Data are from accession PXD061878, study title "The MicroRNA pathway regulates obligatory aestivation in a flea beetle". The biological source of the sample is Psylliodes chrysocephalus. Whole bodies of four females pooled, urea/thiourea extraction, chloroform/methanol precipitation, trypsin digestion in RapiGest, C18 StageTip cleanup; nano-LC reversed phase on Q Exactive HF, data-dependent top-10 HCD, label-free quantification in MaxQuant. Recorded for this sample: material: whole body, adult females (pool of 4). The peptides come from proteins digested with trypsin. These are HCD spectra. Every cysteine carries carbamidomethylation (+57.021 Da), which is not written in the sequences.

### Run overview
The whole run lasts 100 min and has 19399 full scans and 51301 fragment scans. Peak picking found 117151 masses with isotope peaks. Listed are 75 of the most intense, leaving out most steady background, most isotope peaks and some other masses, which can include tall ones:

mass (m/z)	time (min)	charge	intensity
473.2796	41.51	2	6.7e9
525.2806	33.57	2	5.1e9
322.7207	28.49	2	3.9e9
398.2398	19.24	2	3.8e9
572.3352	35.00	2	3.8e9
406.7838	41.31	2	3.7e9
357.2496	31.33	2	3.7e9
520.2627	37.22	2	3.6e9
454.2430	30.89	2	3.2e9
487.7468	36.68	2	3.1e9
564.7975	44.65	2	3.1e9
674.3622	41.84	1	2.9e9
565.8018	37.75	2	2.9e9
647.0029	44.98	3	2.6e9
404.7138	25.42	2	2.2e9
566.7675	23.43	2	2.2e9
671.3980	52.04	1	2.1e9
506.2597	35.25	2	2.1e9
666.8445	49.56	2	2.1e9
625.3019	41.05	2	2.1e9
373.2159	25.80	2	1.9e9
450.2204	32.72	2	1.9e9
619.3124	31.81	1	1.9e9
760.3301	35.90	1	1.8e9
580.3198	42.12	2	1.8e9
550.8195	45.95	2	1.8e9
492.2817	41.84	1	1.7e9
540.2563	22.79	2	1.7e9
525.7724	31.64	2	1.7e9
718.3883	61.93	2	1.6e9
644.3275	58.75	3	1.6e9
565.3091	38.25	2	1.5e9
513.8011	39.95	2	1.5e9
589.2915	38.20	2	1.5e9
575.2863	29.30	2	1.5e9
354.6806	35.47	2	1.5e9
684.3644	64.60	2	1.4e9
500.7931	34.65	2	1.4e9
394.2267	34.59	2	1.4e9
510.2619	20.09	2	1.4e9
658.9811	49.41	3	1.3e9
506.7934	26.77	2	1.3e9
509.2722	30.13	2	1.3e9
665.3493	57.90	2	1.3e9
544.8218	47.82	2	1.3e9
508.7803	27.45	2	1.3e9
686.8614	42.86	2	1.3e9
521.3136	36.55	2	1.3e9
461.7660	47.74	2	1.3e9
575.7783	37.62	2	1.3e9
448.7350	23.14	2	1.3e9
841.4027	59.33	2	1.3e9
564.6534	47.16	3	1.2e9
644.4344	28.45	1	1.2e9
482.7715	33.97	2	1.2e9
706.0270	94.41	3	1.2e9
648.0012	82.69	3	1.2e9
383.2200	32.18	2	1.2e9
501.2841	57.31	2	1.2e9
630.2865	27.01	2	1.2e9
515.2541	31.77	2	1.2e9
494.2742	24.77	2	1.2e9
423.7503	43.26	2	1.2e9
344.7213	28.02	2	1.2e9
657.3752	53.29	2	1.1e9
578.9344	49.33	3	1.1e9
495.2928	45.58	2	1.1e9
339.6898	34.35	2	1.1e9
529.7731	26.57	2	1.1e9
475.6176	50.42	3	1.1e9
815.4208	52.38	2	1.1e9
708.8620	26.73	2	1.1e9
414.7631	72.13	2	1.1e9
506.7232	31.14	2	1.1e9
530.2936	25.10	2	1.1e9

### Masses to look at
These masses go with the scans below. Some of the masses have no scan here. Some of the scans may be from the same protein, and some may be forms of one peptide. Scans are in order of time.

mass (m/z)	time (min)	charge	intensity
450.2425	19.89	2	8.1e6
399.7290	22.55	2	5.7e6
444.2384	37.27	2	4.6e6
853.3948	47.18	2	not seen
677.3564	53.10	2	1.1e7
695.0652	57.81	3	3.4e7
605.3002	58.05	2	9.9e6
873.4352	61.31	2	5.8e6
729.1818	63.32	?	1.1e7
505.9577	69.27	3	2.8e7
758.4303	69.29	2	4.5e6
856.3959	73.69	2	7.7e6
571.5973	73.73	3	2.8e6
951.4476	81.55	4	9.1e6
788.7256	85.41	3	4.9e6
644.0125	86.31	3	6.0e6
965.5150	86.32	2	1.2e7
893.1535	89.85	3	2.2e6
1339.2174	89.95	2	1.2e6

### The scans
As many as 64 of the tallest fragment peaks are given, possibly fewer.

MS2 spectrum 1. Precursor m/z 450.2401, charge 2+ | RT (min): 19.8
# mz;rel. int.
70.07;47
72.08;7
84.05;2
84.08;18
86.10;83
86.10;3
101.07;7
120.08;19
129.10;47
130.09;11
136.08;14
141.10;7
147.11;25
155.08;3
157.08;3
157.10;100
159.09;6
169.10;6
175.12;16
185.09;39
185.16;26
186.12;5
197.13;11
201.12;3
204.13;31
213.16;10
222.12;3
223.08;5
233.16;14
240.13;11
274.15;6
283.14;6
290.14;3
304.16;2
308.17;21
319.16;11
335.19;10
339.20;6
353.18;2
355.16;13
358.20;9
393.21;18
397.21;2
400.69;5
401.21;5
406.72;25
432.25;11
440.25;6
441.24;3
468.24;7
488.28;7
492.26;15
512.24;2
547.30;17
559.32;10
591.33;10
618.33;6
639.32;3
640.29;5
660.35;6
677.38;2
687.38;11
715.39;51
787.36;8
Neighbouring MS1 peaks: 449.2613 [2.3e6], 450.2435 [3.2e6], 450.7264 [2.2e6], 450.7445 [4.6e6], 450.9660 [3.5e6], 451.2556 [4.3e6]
Marked peaks:
175.12: y1 +R
547.30: y4 +PQF
274.15: y4++
618.33: y5 +A
715.39: y6 +P
358.20: y6++
406.72: y7++ +P
185.09: b2 +SP
353.18: b4 +PA
157.10: a2
441.24: precursor-H2O++
70.07: P immonium
84.05: Q-NH3 immonium
101.07: Q immonium
120.08: F immonium
Candidate: SPPAPQFR
Confidence: 75%
Other possibilities: none in contention
From: Ubiquitin carboxyl-terminal hydrolase (PSYICH_LOCUS233, A0A9P0G6Y2), if the peptide is right

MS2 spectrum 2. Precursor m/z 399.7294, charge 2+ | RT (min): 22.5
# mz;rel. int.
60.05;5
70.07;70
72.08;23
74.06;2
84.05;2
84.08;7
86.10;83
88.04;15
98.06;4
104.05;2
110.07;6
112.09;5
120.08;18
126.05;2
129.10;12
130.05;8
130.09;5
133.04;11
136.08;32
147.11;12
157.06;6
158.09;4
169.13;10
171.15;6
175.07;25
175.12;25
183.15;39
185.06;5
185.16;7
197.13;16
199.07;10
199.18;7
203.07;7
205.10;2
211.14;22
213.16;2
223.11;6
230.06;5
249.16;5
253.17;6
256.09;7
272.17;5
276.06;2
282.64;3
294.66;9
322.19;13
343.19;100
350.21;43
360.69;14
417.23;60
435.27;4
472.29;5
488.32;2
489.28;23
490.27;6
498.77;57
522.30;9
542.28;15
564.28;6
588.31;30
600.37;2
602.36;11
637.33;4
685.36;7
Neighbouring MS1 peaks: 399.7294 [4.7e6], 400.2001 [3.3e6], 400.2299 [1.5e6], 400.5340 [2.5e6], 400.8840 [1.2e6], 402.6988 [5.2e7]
Marked peaks:
147.11: y1 +K
588.31: y5
294.66: y5++
685.36: y6 +P
343.19: y6++
211.14: b2 +IP
129.10: y1-H2O
130.09: y1-NH3
183.15: a2
70.07: P immonium
74.06: T immonium
84.08: K-NH3 immonium
86.10: L/I immonium
Candidate: IPPTGWK
Confidence: 55%
Other possibilities: none in contention
From: Ubiquitin carboxyl-terminal hydrolase (PSYICH_LOCUS233, A0A9P0G6Y2), if the peptide is right

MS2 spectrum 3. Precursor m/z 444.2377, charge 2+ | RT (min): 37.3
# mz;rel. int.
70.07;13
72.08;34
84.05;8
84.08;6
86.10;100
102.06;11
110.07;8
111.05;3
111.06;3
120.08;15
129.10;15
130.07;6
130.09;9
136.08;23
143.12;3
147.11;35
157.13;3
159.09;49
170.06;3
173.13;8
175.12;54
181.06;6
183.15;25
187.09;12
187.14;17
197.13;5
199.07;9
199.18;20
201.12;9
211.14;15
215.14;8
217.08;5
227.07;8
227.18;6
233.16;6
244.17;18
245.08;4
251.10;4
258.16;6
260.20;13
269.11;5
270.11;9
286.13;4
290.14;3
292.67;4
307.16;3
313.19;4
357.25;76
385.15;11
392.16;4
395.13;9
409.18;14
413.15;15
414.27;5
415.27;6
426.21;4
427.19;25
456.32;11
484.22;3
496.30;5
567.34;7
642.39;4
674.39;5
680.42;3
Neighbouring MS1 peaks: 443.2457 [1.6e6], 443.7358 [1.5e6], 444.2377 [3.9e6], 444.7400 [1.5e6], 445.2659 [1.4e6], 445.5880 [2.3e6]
Marked peaks:
147.11: y1 +K
260.20: y2 +I
357.25: y3 +P
456.32: y4 +V
642.39: y5 +W
245.08: b2 +ED
129.10: y1-H2O
130.09: y1-NH3
313.19: y5-NH3++
227.07: b2-H2O
413.15: b3-H2O
102.06: a1
217.08: a2
183.15: internal PI-CO
197.13: internal VP
211.14: internal PI
70.07: P immonium
72.08: V immonium
84.05: E-H2O immonium
84.08: K-NH3 immonium
86.10: L/I immonium
159.09: W immonium
Candidate: EDWVPIK isolated at M+1
Confidence: 99%
Other possibilities: none in contention
From: Ubiquitin carboxyl-terminal hydrolase (PSYICH_LOCUS233, A0A9P0G6Y2)

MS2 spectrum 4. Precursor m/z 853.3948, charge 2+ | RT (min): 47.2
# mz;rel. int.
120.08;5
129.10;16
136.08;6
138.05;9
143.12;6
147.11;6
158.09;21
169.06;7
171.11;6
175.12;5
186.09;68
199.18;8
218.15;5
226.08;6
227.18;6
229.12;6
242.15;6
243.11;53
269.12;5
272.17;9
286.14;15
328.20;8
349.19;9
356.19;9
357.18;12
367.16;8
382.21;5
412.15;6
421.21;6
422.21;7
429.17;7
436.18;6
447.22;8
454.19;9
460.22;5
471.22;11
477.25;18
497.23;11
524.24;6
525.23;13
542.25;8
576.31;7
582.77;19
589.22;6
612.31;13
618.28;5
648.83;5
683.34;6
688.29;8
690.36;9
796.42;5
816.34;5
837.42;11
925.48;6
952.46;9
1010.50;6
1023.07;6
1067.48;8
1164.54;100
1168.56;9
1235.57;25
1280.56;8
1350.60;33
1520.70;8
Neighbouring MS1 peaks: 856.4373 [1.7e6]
Marked peaks:
147.11: y1 +K
218.15: y2 +A
349.19: y3 +M
477.25: y4 +Q
576.31: y5 +V
690.36: y6 +N
837.42: y7 +F
952.46: y8 +D
1067.48: y9 +D
1164.54: y10 +P
582.77: y10++
1235.57: y11 +A
618.28: y11++
1350.60: y12 +D
1520.70: y14 +GL
186.09: b2 +NA
243.11: b3 +G
356.19: b4 +L
471.22: b5 +D
542.25: b6 +A
129.10: y1-H2O
460.22: y4-NH3
169.06: b2-NH3
226.08: b3-NH3
454.19: b5-NH3
524.24: b6-H2O
525.23: b6-NH3
158.09: a2
328.20: a4
143.12: internal GL-CO
171.11: internal GL
229.12: internal LD
242.15: internal AGL
286.14: internal GLD
357.18: internal AGLD
589.22: internal PDDFN
688.29: internal PDDFNV
120.08: F immonium
Candidate: NAGLDAPDDFNVQMAK
Confidence: 99%
Other possibilities: none in contention
From: Ubiquitin carboxyl-terminal hydrolase (PSYICH_LOCUS233, A0A9P0G6Y2)

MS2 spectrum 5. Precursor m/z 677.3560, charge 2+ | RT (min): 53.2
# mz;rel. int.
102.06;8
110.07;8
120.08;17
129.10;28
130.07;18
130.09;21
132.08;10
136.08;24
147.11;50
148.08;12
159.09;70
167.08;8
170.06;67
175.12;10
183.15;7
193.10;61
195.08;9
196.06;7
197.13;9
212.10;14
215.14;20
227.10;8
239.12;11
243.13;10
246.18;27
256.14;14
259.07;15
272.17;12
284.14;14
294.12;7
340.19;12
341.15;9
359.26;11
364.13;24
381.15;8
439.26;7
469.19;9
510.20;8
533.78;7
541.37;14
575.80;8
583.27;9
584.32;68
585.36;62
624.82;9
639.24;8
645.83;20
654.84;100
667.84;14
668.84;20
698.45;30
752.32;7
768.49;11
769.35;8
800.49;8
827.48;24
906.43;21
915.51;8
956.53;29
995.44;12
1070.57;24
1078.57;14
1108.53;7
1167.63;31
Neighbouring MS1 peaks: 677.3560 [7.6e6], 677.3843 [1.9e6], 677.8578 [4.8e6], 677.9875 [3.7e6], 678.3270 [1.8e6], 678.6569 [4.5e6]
Marked peaks:
147.11: y1 +K
246.18: y2 +V
359.26: y3 +I
585.36: y5 +PE
698.45: y6 +L
827.48: y7 +E
956.53: y8 +E
1070.57: y9 +N
1167.63: y10 +P
584.32: y10++
284.14: b2 +WP
769.35: b6
995.44: b8 +PE
1108.53: b9 +I
129.10: y1-H2O
130.09: y1-NH3
575.80: y10-NH3++
381.15: b3-NH3
510.20: b4-NH3
639.24: b5-NH3
752.32: b6-NH3
256.14: a2
668.84: precursor-NH3++
212.10: internal PN
215.14: internal EL-CO
227.10: internal PE
243.13: internal EL
340.19: internal ELP
341.15: internal PNE
439.26: internal PEIV
583.27: internal PNEEL
102.06: E immonium
159.09: W immonium
Candidate: WPNEELPEIVK
Confidence: 99%
Other possibilities: none in contention
From: Ubiquitin carboxyl-terminal hydrolase (PSYICH_LOCUS233, A0A9P0G6Y2)

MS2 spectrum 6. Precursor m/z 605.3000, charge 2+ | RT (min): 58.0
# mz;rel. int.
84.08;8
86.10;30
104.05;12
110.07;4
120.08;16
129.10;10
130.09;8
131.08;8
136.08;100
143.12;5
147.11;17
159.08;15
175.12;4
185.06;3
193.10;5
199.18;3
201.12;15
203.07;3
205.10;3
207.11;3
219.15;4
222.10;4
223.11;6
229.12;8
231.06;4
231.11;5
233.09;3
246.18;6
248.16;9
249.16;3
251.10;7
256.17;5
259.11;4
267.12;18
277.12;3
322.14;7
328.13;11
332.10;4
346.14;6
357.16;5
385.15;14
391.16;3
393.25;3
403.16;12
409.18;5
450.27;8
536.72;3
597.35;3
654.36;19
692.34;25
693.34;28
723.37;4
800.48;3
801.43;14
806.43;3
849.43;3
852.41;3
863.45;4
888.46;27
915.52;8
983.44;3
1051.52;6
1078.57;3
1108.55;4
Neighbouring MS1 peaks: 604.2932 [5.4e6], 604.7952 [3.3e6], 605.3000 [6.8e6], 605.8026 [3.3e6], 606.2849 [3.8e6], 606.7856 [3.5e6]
Marked peaks:
147.11: y1 +K
246.18: y2 +V
393.25: y3 +F
450.27: y4 +G
597.35: y5 +F
654.36: y6 +G
801.43: y7 +F
888.46: y8 +S
1051.52: y9 +Y
1108.55: y10 +G
159.08: b2 +TG
322.14: b3 +Y
129.10: y1-H2O
130.09: y1-NH3
391.16: b4-H2O
131.08: a2
205.10: internal FG
223.11: internal YS-CO
233.09: internal YS-H2O
251.10: internal YS
84.08: K-NH3 immonium
120.08: F immonium
136.08: Y immonium
Candidate: TGYSFGFGFVK
Confidence: 99%
Other possibilities: none in contention
From: Uncharacterized protein (PSYICH_LOCUS4754, A0A9P0CKP9)

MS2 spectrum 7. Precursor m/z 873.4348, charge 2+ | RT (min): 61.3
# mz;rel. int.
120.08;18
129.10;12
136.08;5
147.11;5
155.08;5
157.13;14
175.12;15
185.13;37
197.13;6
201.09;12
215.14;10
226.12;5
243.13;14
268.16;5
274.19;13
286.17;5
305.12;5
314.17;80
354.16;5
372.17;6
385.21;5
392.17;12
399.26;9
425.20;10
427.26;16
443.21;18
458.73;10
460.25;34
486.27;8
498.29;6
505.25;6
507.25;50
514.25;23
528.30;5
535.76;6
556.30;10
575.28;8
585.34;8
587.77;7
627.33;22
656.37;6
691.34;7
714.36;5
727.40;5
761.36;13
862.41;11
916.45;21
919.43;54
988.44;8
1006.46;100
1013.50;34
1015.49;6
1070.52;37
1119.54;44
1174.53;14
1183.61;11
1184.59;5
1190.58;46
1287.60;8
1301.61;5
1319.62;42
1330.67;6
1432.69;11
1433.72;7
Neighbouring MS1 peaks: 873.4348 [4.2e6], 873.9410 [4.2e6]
Marked peaks:
175.12: y1 +R
274.19: y2 +V
460.25: y4 +GE
575.28: y5 +D
761.36: y6 +W
862.41: y7 +T
919.43: y8 +G
1006.46: y9 +S
1119.54: y10 +L
1190.58: y11 +A
1319.62: y12 +E
185.13: b2 +LA
314.17: b3 +E
427.26: b4 +I
556.30: b5 +E
627.33: b6 +A
988.44: y9-H2O
1301.61: y12-H2O
157.13: a2
286.17: a3
399.26: a4
528.30: a5
201.09: internal AE
215.14: internal EI-CO
243.13: internal EI
354.16: internal EIE-H2O
372.17: internal EIE
443.21: internal AEIE
Candidate: LAEIEALSGTWDGEVR
Confidence: 90%
Other possibilities: none in contention
From: Ubiquitin carboxyl-terminal hydrolase (PSYICH_LOCUS233, A0A9P0G6Y2)
Probably co-isolated: VKETEEQNTDIFLGPPQWLGCR/3 at m/z 873.10, with y3 392.17, y4 505.25, y5 691.34, y7 916.45, y8 1013.50, y9 1070.52, b10 1174.53, y10 1183.61, y11 1330.67

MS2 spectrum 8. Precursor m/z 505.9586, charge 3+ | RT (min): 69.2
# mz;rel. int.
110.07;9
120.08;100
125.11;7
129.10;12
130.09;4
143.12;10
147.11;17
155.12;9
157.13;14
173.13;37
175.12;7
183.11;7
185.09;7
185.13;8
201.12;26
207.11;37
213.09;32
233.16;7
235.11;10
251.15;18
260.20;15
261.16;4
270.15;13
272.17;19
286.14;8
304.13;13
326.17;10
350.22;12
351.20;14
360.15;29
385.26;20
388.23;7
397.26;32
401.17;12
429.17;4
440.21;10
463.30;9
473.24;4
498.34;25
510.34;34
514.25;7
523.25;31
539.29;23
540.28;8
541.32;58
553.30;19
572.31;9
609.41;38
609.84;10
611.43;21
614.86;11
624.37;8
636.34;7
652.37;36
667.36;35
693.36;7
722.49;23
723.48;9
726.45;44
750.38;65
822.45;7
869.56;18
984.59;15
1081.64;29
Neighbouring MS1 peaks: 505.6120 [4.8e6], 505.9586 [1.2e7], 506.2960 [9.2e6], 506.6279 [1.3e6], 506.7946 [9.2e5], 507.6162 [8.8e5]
Marked peaks:
147.11: y1 +K
260.20: y2 +L
397.26: y3 +H
510.34: y4 +I
609.41: y5 +V
722.49: y6 +L
869.56: y7 +F
984.59: y8 +D
1081.64: y9 +P
541.32: y9++
614.86: y10++ +F
201.12: b2 +LS
129.10: y1-H2O
130.09: y1-NH3
183.11: b2-H2O
270.15: b3-H2O
173.13: a2
185.09: internal PD-CO
207.11: internal SF-CO
213.09: internal PD
233.16: internal FL-CO
235.11: internal SF
251.15: internal IH
261.16: internal FL
350.22: internal VIH
360.15: internal FPD
463.30: internal LVIH
473.24: internal PDFL
572.31: internal PDFLV
110.07: H immonium
120.08: F immonium
Candidate: LSSFPDFLVIHLK
Confidence: 99%
Other possibilities: none in contention
From: Ubiquitin carboxyl-terminal hydrolase (PSYICH_LOCUS233, A0A9P0G6Y2)
Probably co-isolated: DGLDLLIPR/2 at m/z 506.30, with y1 175.12, y2 272.17, b3 286.14, y3 385.26, b4 401.17, y4 498.34, b5 514.25, y5 611.43, y6 726.45

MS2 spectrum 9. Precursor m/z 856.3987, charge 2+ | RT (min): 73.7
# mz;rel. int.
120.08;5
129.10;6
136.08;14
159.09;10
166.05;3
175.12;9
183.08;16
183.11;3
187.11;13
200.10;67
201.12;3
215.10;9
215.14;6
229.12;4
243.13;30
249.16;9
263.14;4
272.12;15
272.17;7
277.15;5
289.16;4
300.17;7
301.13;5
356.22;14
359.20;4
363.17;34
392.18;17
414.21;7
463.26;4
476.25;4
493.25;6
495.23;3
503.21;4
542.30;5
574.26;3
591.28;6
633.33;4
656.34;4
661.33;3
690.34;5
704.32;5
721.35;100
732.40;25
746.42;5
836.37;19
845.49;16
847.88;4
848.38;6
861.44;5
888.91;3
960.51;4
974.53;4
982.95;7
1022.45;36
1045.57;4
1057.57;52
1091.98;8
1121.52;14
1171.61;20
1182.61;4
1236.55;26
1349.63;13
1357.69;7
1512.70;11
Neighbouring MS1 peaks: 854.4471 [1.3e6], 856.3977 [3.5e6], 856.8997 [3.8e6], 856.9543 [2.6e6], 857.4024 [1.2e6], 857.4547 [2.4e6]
Marked peaks:
175.12: y1 +R
289.16: y2 +N
493.25: y4 +GF
721.35: y6 +PM
836.37: y7 +D
1022.45: y8 +W
1121.52: y9 +V
1236.55: y10 +D
1349.63: y11 +L
1512.70: y12 +Y
200.10: b2 +AQ
363.17: b3 +Y
476.25: b4 +L
591.28: b5 +D
690.34: b6 +V
704.32: y6-NH3
503.21: y8-NH3++
183.08: b2-NH3
847.88: precursor-NH3++
187.11: internal DV-CO
201.12: internal LD-CO
215.10: internal DV
229.12: internal LD
249.16: internal YL-CO
277.15: internal YL
392.18: internal YLD
120.08: F immonium
136.08: Y immonium
159.09: W immonium
848.38: precursor-NH3++ iso1
Candidate: AQYLDVWDPMGFNR
Confidence: 99%
Other possibilities: none in contention
From: Uncharacterized protein (PSYICH_LOCUS4754, A0A9P0CKP9)
Probably co-isolated: IELWNPDIPIYSPR/2 at m/z 856.95, with b2 243.13, y2 272.17, b3 356.22, y3 359.20, b4 542.30, b5 656.34, y6 732.40, y7 845.49, y8 960.51, y9 1057.57, y10 1171.61, y11 1357.69

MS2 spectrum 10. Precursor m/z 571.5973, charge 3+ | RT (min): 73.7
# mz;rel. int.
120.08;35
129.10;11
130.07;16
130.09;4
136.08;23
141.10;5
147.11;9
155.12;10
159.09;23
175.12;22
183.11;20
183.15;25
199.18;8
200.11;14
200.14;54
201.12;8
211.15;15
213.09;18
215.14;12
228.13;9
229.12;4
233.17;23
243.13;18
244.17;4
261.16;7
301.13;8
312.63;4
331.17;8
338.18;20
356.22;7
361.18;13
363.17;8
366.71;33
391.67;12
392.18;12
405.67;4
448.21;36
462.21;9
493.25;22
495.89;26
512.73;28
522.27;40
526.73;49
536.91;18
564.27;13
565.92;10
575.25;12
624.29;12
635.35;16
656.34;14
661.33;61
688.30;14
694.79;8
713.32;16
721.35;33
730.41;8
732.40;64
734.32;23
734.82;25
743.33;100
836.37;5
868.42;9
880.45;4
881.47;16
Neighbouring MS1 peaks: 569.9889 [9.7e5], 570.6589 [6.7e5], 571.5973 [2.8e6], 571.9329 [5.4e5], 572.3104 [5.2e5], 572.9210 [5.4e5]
Marked peaks:
175.12: y1 +R
493.25: y4 +GFN
624.29: y5 +M
721.35: y6 +P
361.18: y6++
836.37: y7 +D
200.11: b2 +AQ
363.17: b3 +Y
120.08: F immonium
136.08: Y immonium
159.09: W immonium
Candidate: AQYLDVWDPMGFNR isolated at M+1
Confidence: 75%
Other possibilities: none in contention
From: Uncharacterized protein (PSYICH_LOCUS4754, A0A9P0CKP9), if the peptide is right

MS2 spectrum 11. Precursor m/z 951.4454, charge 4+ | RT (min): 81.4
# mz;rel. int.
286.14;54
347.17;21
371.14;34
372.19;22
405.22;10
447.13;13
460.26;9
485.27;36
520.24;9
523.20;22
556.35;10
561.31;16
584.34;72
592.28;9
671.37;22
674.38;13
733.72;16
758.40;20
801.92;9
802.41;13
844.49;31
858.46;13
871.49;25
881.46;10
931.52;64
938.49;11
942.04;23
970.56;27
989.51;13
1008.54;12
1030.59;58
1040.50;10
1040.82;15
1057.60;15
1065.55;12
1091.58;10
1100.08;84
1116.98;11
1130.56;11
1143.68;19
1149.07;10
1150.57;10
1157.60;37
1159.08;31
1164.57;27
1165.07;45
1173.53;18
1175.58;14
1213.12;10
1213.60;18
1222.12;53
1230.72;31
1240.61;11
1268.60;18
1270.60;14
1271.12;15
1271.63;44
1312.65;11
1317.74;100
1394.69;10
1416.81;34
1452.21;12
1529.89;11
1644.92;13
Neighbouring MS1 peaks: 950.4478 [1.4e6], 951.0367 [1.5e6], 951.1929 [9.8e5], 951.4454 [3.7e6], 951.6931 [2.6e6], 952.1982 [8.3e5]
Marked peaks:
592.28: y5
989.51: y9
1175.58: y10 +W
1312.65: y11 +H
881.46: y15++
1100.08: y19++
733.72: y19+++
1157.60: y20++ +D
1222.12: y21++ +E
1394.69: y24++ +DMV
1452.21: y25++ +D
1040.50: y27+++ +SE
286.14: b3 +ADV
520.24: b5 +FS
1091.58: y19-NH3++
1149.07: y20-NH3++
1213.12: y21-H2O++
1213.60: y21-NH3++
Candidate: ADVFSYSEDDMVEDPNLIQHLAHWGINIANMEK isolated at M+1
Confidence: 90%
Other possibilities: none in contention
From: Ubiquitin carboxyl-terminal hydrolase (PSYICH_LOCUS233, A0A9P0G6Y2)

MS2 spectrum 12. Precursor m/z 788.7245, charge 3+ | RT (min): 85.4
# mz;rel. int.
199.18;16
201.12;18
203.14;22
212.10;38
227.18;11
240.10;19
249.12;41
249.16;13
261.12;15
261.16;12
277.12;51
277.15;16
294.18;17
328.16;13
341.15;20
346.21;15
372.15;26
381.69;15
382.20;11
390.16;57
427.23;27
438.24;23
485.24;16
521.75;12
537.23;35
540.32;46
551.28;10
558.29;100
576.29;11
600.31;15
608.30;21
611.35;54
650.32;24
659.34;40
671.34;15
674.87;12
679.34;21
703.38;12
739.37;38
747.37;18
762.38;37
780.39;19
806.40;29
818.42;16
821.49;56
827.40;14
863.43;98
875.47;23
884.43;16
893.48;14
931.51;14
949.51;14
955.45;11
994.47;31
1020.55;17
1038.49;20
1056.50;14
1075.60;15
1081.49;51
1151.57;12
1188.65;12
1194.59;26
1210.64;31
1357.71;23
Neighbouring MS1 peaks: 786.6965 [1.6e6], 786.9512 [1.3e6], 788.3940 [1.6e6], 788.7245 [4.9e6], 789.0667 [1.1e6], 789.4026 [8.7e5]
Marked peaks:
346.21: y3 +QAK
558.29: y5 +PD
659.34: y6 +T
806.40: y7 +F
863.43: y8 +G
994.47: y9 +M
1081.49: y10 +S
1194.59: y11 +I
739.37: y21+++
277.12: b2 +FE
884.43: b8
955.45: b9 +A
1056.50: b10 +T
201.12: y2-NH3
1038.49: b10-H2O
1151.57: b11-H2O
249.12: a2
341.15: internal EPN
608.30: internal PNPDAL
Candidate: FEPNPDALATIISMGFTPDQAK isolated at M+1
Confidence: 99%
Other possibilities: none in contention
From: Ubiquitin carboxyl-terminal hydrolase (PSYICH_LOCUS233, A0A9P0G6Y2)

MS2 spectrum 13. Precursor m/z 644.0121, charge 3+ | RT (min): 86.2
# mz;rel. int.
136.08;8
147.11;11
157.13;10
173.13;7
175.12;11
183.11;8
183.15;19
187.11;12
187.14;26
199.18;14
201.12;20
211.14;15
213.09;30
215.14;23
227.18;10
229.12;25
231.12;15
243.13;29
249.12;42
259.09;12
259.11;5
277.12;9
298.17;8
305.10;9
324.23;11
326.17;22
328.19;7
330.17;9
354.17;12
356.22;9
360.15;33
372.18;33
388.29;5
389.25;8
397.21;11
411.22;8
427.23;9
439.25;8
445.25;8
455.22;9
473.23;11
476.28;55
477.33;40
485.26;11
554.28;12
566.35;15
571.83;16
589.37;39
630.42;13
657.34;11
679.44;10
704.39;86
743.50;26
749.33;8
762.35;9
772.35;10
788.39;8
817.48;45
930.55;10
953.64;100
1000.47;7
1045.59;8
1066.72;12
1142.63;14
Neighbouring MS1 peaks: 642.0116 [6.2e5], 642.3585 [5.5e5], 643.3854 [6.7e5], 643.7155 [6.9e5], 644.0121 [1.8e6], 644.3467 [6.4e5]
Marked peaks:
175.12: y1 +R
389.25: y3 +TL
476.28: y4 +S
589.37: y5 +I
704.39: y6 +D
817.48: y7 +L
930.55: y8 +I
1045.59: y9 +D
1142.63: y10 +P
571.83: y10++
229.12: b2 +LD
328.19: b3 +V
657.34: b6 +SIE
788.39: b7 +M
1000.47: b9 +PD
397.21: b4-H2O
201.12: a2
326.17: internal PDI
330.17: internal SIE
439.25: internal PDIL
554.28: internal PDILD
Candidate: LDVSIEMPDILDISTLR
Confidence: 99%
Other possibilities: none in contention
From: Ubiquitin carboxyl-terminal hydrolase (PSYICH_LOCUS233, A0A9P0G6Y2)

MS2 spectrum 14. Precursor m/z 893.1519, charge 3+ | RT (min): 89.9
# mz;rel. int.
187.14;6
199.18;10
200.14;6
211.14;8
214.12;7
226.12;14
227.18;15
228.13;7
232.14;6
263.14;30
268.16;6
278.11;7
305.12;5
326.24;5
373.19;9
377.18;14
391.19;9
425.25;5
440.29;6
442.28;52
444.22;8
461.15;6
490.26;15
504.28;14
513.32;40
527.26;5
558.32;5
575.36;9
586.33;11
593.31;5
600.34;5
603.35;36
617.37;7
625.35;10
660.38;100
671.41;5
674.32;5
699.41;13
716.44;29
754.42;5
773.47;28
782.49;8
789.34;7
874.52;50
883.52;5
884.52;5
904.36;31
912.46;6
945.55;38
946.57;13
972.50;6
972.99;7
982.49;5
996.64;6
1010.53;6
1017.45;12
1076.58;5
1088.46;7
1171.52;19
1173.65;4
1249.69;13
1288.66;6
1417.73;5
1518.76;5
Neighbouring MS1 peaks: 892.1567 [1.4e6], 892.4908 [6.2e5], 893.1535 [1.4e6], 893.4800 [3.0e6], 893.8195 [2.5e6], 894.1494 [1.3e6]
Marked peaks:
232.14: y2 +GR
442.28: y4 +PI
513.32: y5 +A
660.38: y6 +F
773.47: y7 +I
874.52: y8 +T
945.55: y9 +A
1417.73: y13
227.18: b2 +LI
326.24: b3 +V
440.29: b4 +N
603.35: b5 +Y
716.44: b6 +I
425.25: y4-NH3
972.50: y18-H2O++
972.99: y18-NH3++
586.33: b5-NH3
699.41: b6-NH3
199.18: a2
575.36: a5
211.14: internal IP
214.12: internal VN
226.12: internal PQ
268.16: internal PIG
278.11: internal NY
373.19: internal PQF
377.18: internal VNY
444.22: internal PQFA
461.15: internal TEDD
490.26: internal IVNY
674.32: internal PQFATE
Candidate: LIVNYIPQFATEDDLATIFAPIGR
Confidence: 90%
Other possibilities: none in contention
From: Uncharacterized protein (PSYICH_LOCUS4754, A0A9P0CKP9)

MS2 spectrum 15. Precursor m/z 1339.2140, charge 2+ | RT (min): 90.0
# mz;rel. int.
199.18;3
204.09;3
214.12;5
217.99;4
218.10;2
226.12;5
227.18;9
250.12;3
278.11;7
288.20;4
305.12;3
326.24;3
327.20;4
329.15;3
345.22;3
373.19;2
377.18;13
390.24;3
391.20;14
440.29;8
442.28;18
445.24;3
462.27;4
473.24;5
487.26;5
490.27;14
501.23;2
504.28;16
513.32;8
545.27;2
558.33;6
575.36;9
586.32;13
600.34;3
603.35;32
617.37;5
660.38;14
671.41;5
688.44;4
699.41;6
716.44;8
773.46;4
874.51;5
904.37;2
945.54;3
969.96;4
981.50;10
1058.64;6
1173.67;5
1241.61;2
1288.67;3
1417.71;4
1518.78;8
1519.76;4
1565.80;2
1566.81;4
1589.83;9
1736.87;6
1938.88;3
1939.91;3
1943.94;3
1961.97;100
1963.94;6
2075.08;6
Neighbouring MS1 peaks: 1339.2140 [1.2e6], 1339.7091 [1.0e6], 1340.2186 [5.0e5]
The same neutral mass as scan 14, at another charge and at about the same time. Shared peaks include that scan's b6, y4, y5, y6, y7, y8, y9 and y13.
Marked peaks:
442.28: y4
513.32: y5 +A
660.38: y6 +F
773.46: y7 +I
874.51: y8 +T
945.54: y9 +A
1058.64: y10 +L
1173.67: y11 +D
1288.67: y12 +D
1417.71: y13 +E
1518.78: y14 +T
1589.83: y15 +A
1736.87: y16 +F
1961.97: y18 +PQ
981.50: y18++
2075.08: y19 +I
227.18: b2 +LI
326.24: b3 +V
440.29: b4 +N
603.35: b5 +Y
716.44: b6 +I
586.32: b5-NH3
699.41: b6-NH3
199.18: a2
575.36: a5
688.44: a6
214.12: internal VN
226.12: internal PQ
250.12: internal NY-CO
278.11: internal NY
327.20: internal IVN
373.19: internal PQF
377.18: internal VNY
391.20: internal NYI
490.27: internal IVNY
545.27: internal PQFAT
Candidate: LIVNYIPQFATEDDLATIFAPIGR
Confidence: 99%
Other possibilities: none in contention
From: Uncharacterized protein (PSYICH_LOCUS4754, A0A9P0CKP9)

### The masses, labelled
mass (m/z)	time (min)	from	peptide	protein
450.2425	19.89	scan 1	SPPAPQFR (uncertain)	Ubiquitin carboxyl-terminal hydrolase (A0A9P0G6Y2), if the peptide is right
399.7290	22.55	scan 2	IPPTGWK (uncertain)	Ubiquitin carboxyl-terminal hydrolase (A0A9P0G6Y2), if the peptide is right
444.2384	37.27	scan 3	EDWVPIK isolated at M+1	Ubiquitin carboxyl-terminal hydrolase (A0A9P0G6Y2)
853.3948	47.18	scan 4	NAGLDAPDDFNVQMAK	Ubiquitin carboxyl-terminal hydrolase (A0A9P0G6Y2)
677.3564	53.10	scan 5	WPNEELPEIVK	Ubiquitin carboxyl-terminal hydrolase (A0A9P0G6Y2)
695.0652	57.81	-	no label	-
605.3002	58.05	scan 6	TGYSFGFGFVK	Uncharacterized protein (A0A9P0CKP9)
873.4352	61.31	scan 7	LAEIEALSGTWDGEVR	Ubiquitin carboxyl-terminal hydrolase (A0A9P0G6Y2)
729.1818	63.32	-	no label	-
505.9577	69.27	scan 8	LSSFPDFLVIHLK	Ubiquitin carboxyl-terminal hydrolase (A0A9P0G6Y2)
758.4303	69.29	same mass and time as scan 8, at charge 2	LSSFPDFLVIHLK	Ubiquitin carboxyl-terminal hydrolase (A0A9P0G6Y2)
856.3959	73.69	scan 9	AQYLDVWDPMGFNR	Uncharacterized protein (A0A9P0CKP9)
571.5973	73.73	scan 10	AQYLDVWDPMGFNR isolated at M+1 (uncertain)	Uncharacterized protein (A0A9P0CKP9), if the peptide is right
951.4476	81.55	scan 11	ADVFSYSEDDMVEDPNLIQHLAHWGINIANMEK isolated at M+1	Ubiquitin carboxyl-terminal hydrolase (A0A9P0G6Y2)
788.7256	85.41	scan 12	FEPNPDALATIISMGFTPDQAK isolated at M+1	Ubiquitin carboxyl-terminal hydrolase (A0A9P0G6Y2)
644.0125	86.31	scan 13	LDVSIEMPDILDISTLR	Ubiquitin carboxyl-terminal hydrolase (A0A9P0G6Y2)
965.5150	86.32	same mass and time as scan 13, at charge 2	LDVSIEMPDILDISTLR	Ubiquitin carboxyl-terminal hydrolase (A0A9P0G6Y2)
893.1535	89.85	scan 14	LIVNYIPQFATEDDLATIFAPIGR	Uncharacterized protein (A0A9P0CKP9)
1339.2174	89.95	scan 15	LIVNYIPQFATEDDLATIFAPIGR	Uncharacterized protein (A0A9P0CKP9)

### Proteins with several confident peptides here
- Scans 3, 4, 5, 7, 8, 11, 12 and 13: 8 peptides of Ubiquitin carboxyl-terminal hydrolase (PSYICH_LOCUS233, A0A9P0G6Y2). These scans cover residues 126-136, 151-166, 249-281, 357-372, 551-563, 569-592 and 675-696 of its 793 residues. Scans 1 and 2 may belong here too.
- Scans 6, 9, 14 and 15: 3 peptides of Uncharacterized protein (PSYICH_LOCUS4754, A0A9P0CKP9). These scans cover residues 51-74, 86-96 and 221-234 of its 470 residues. Scan 10 may belong here too.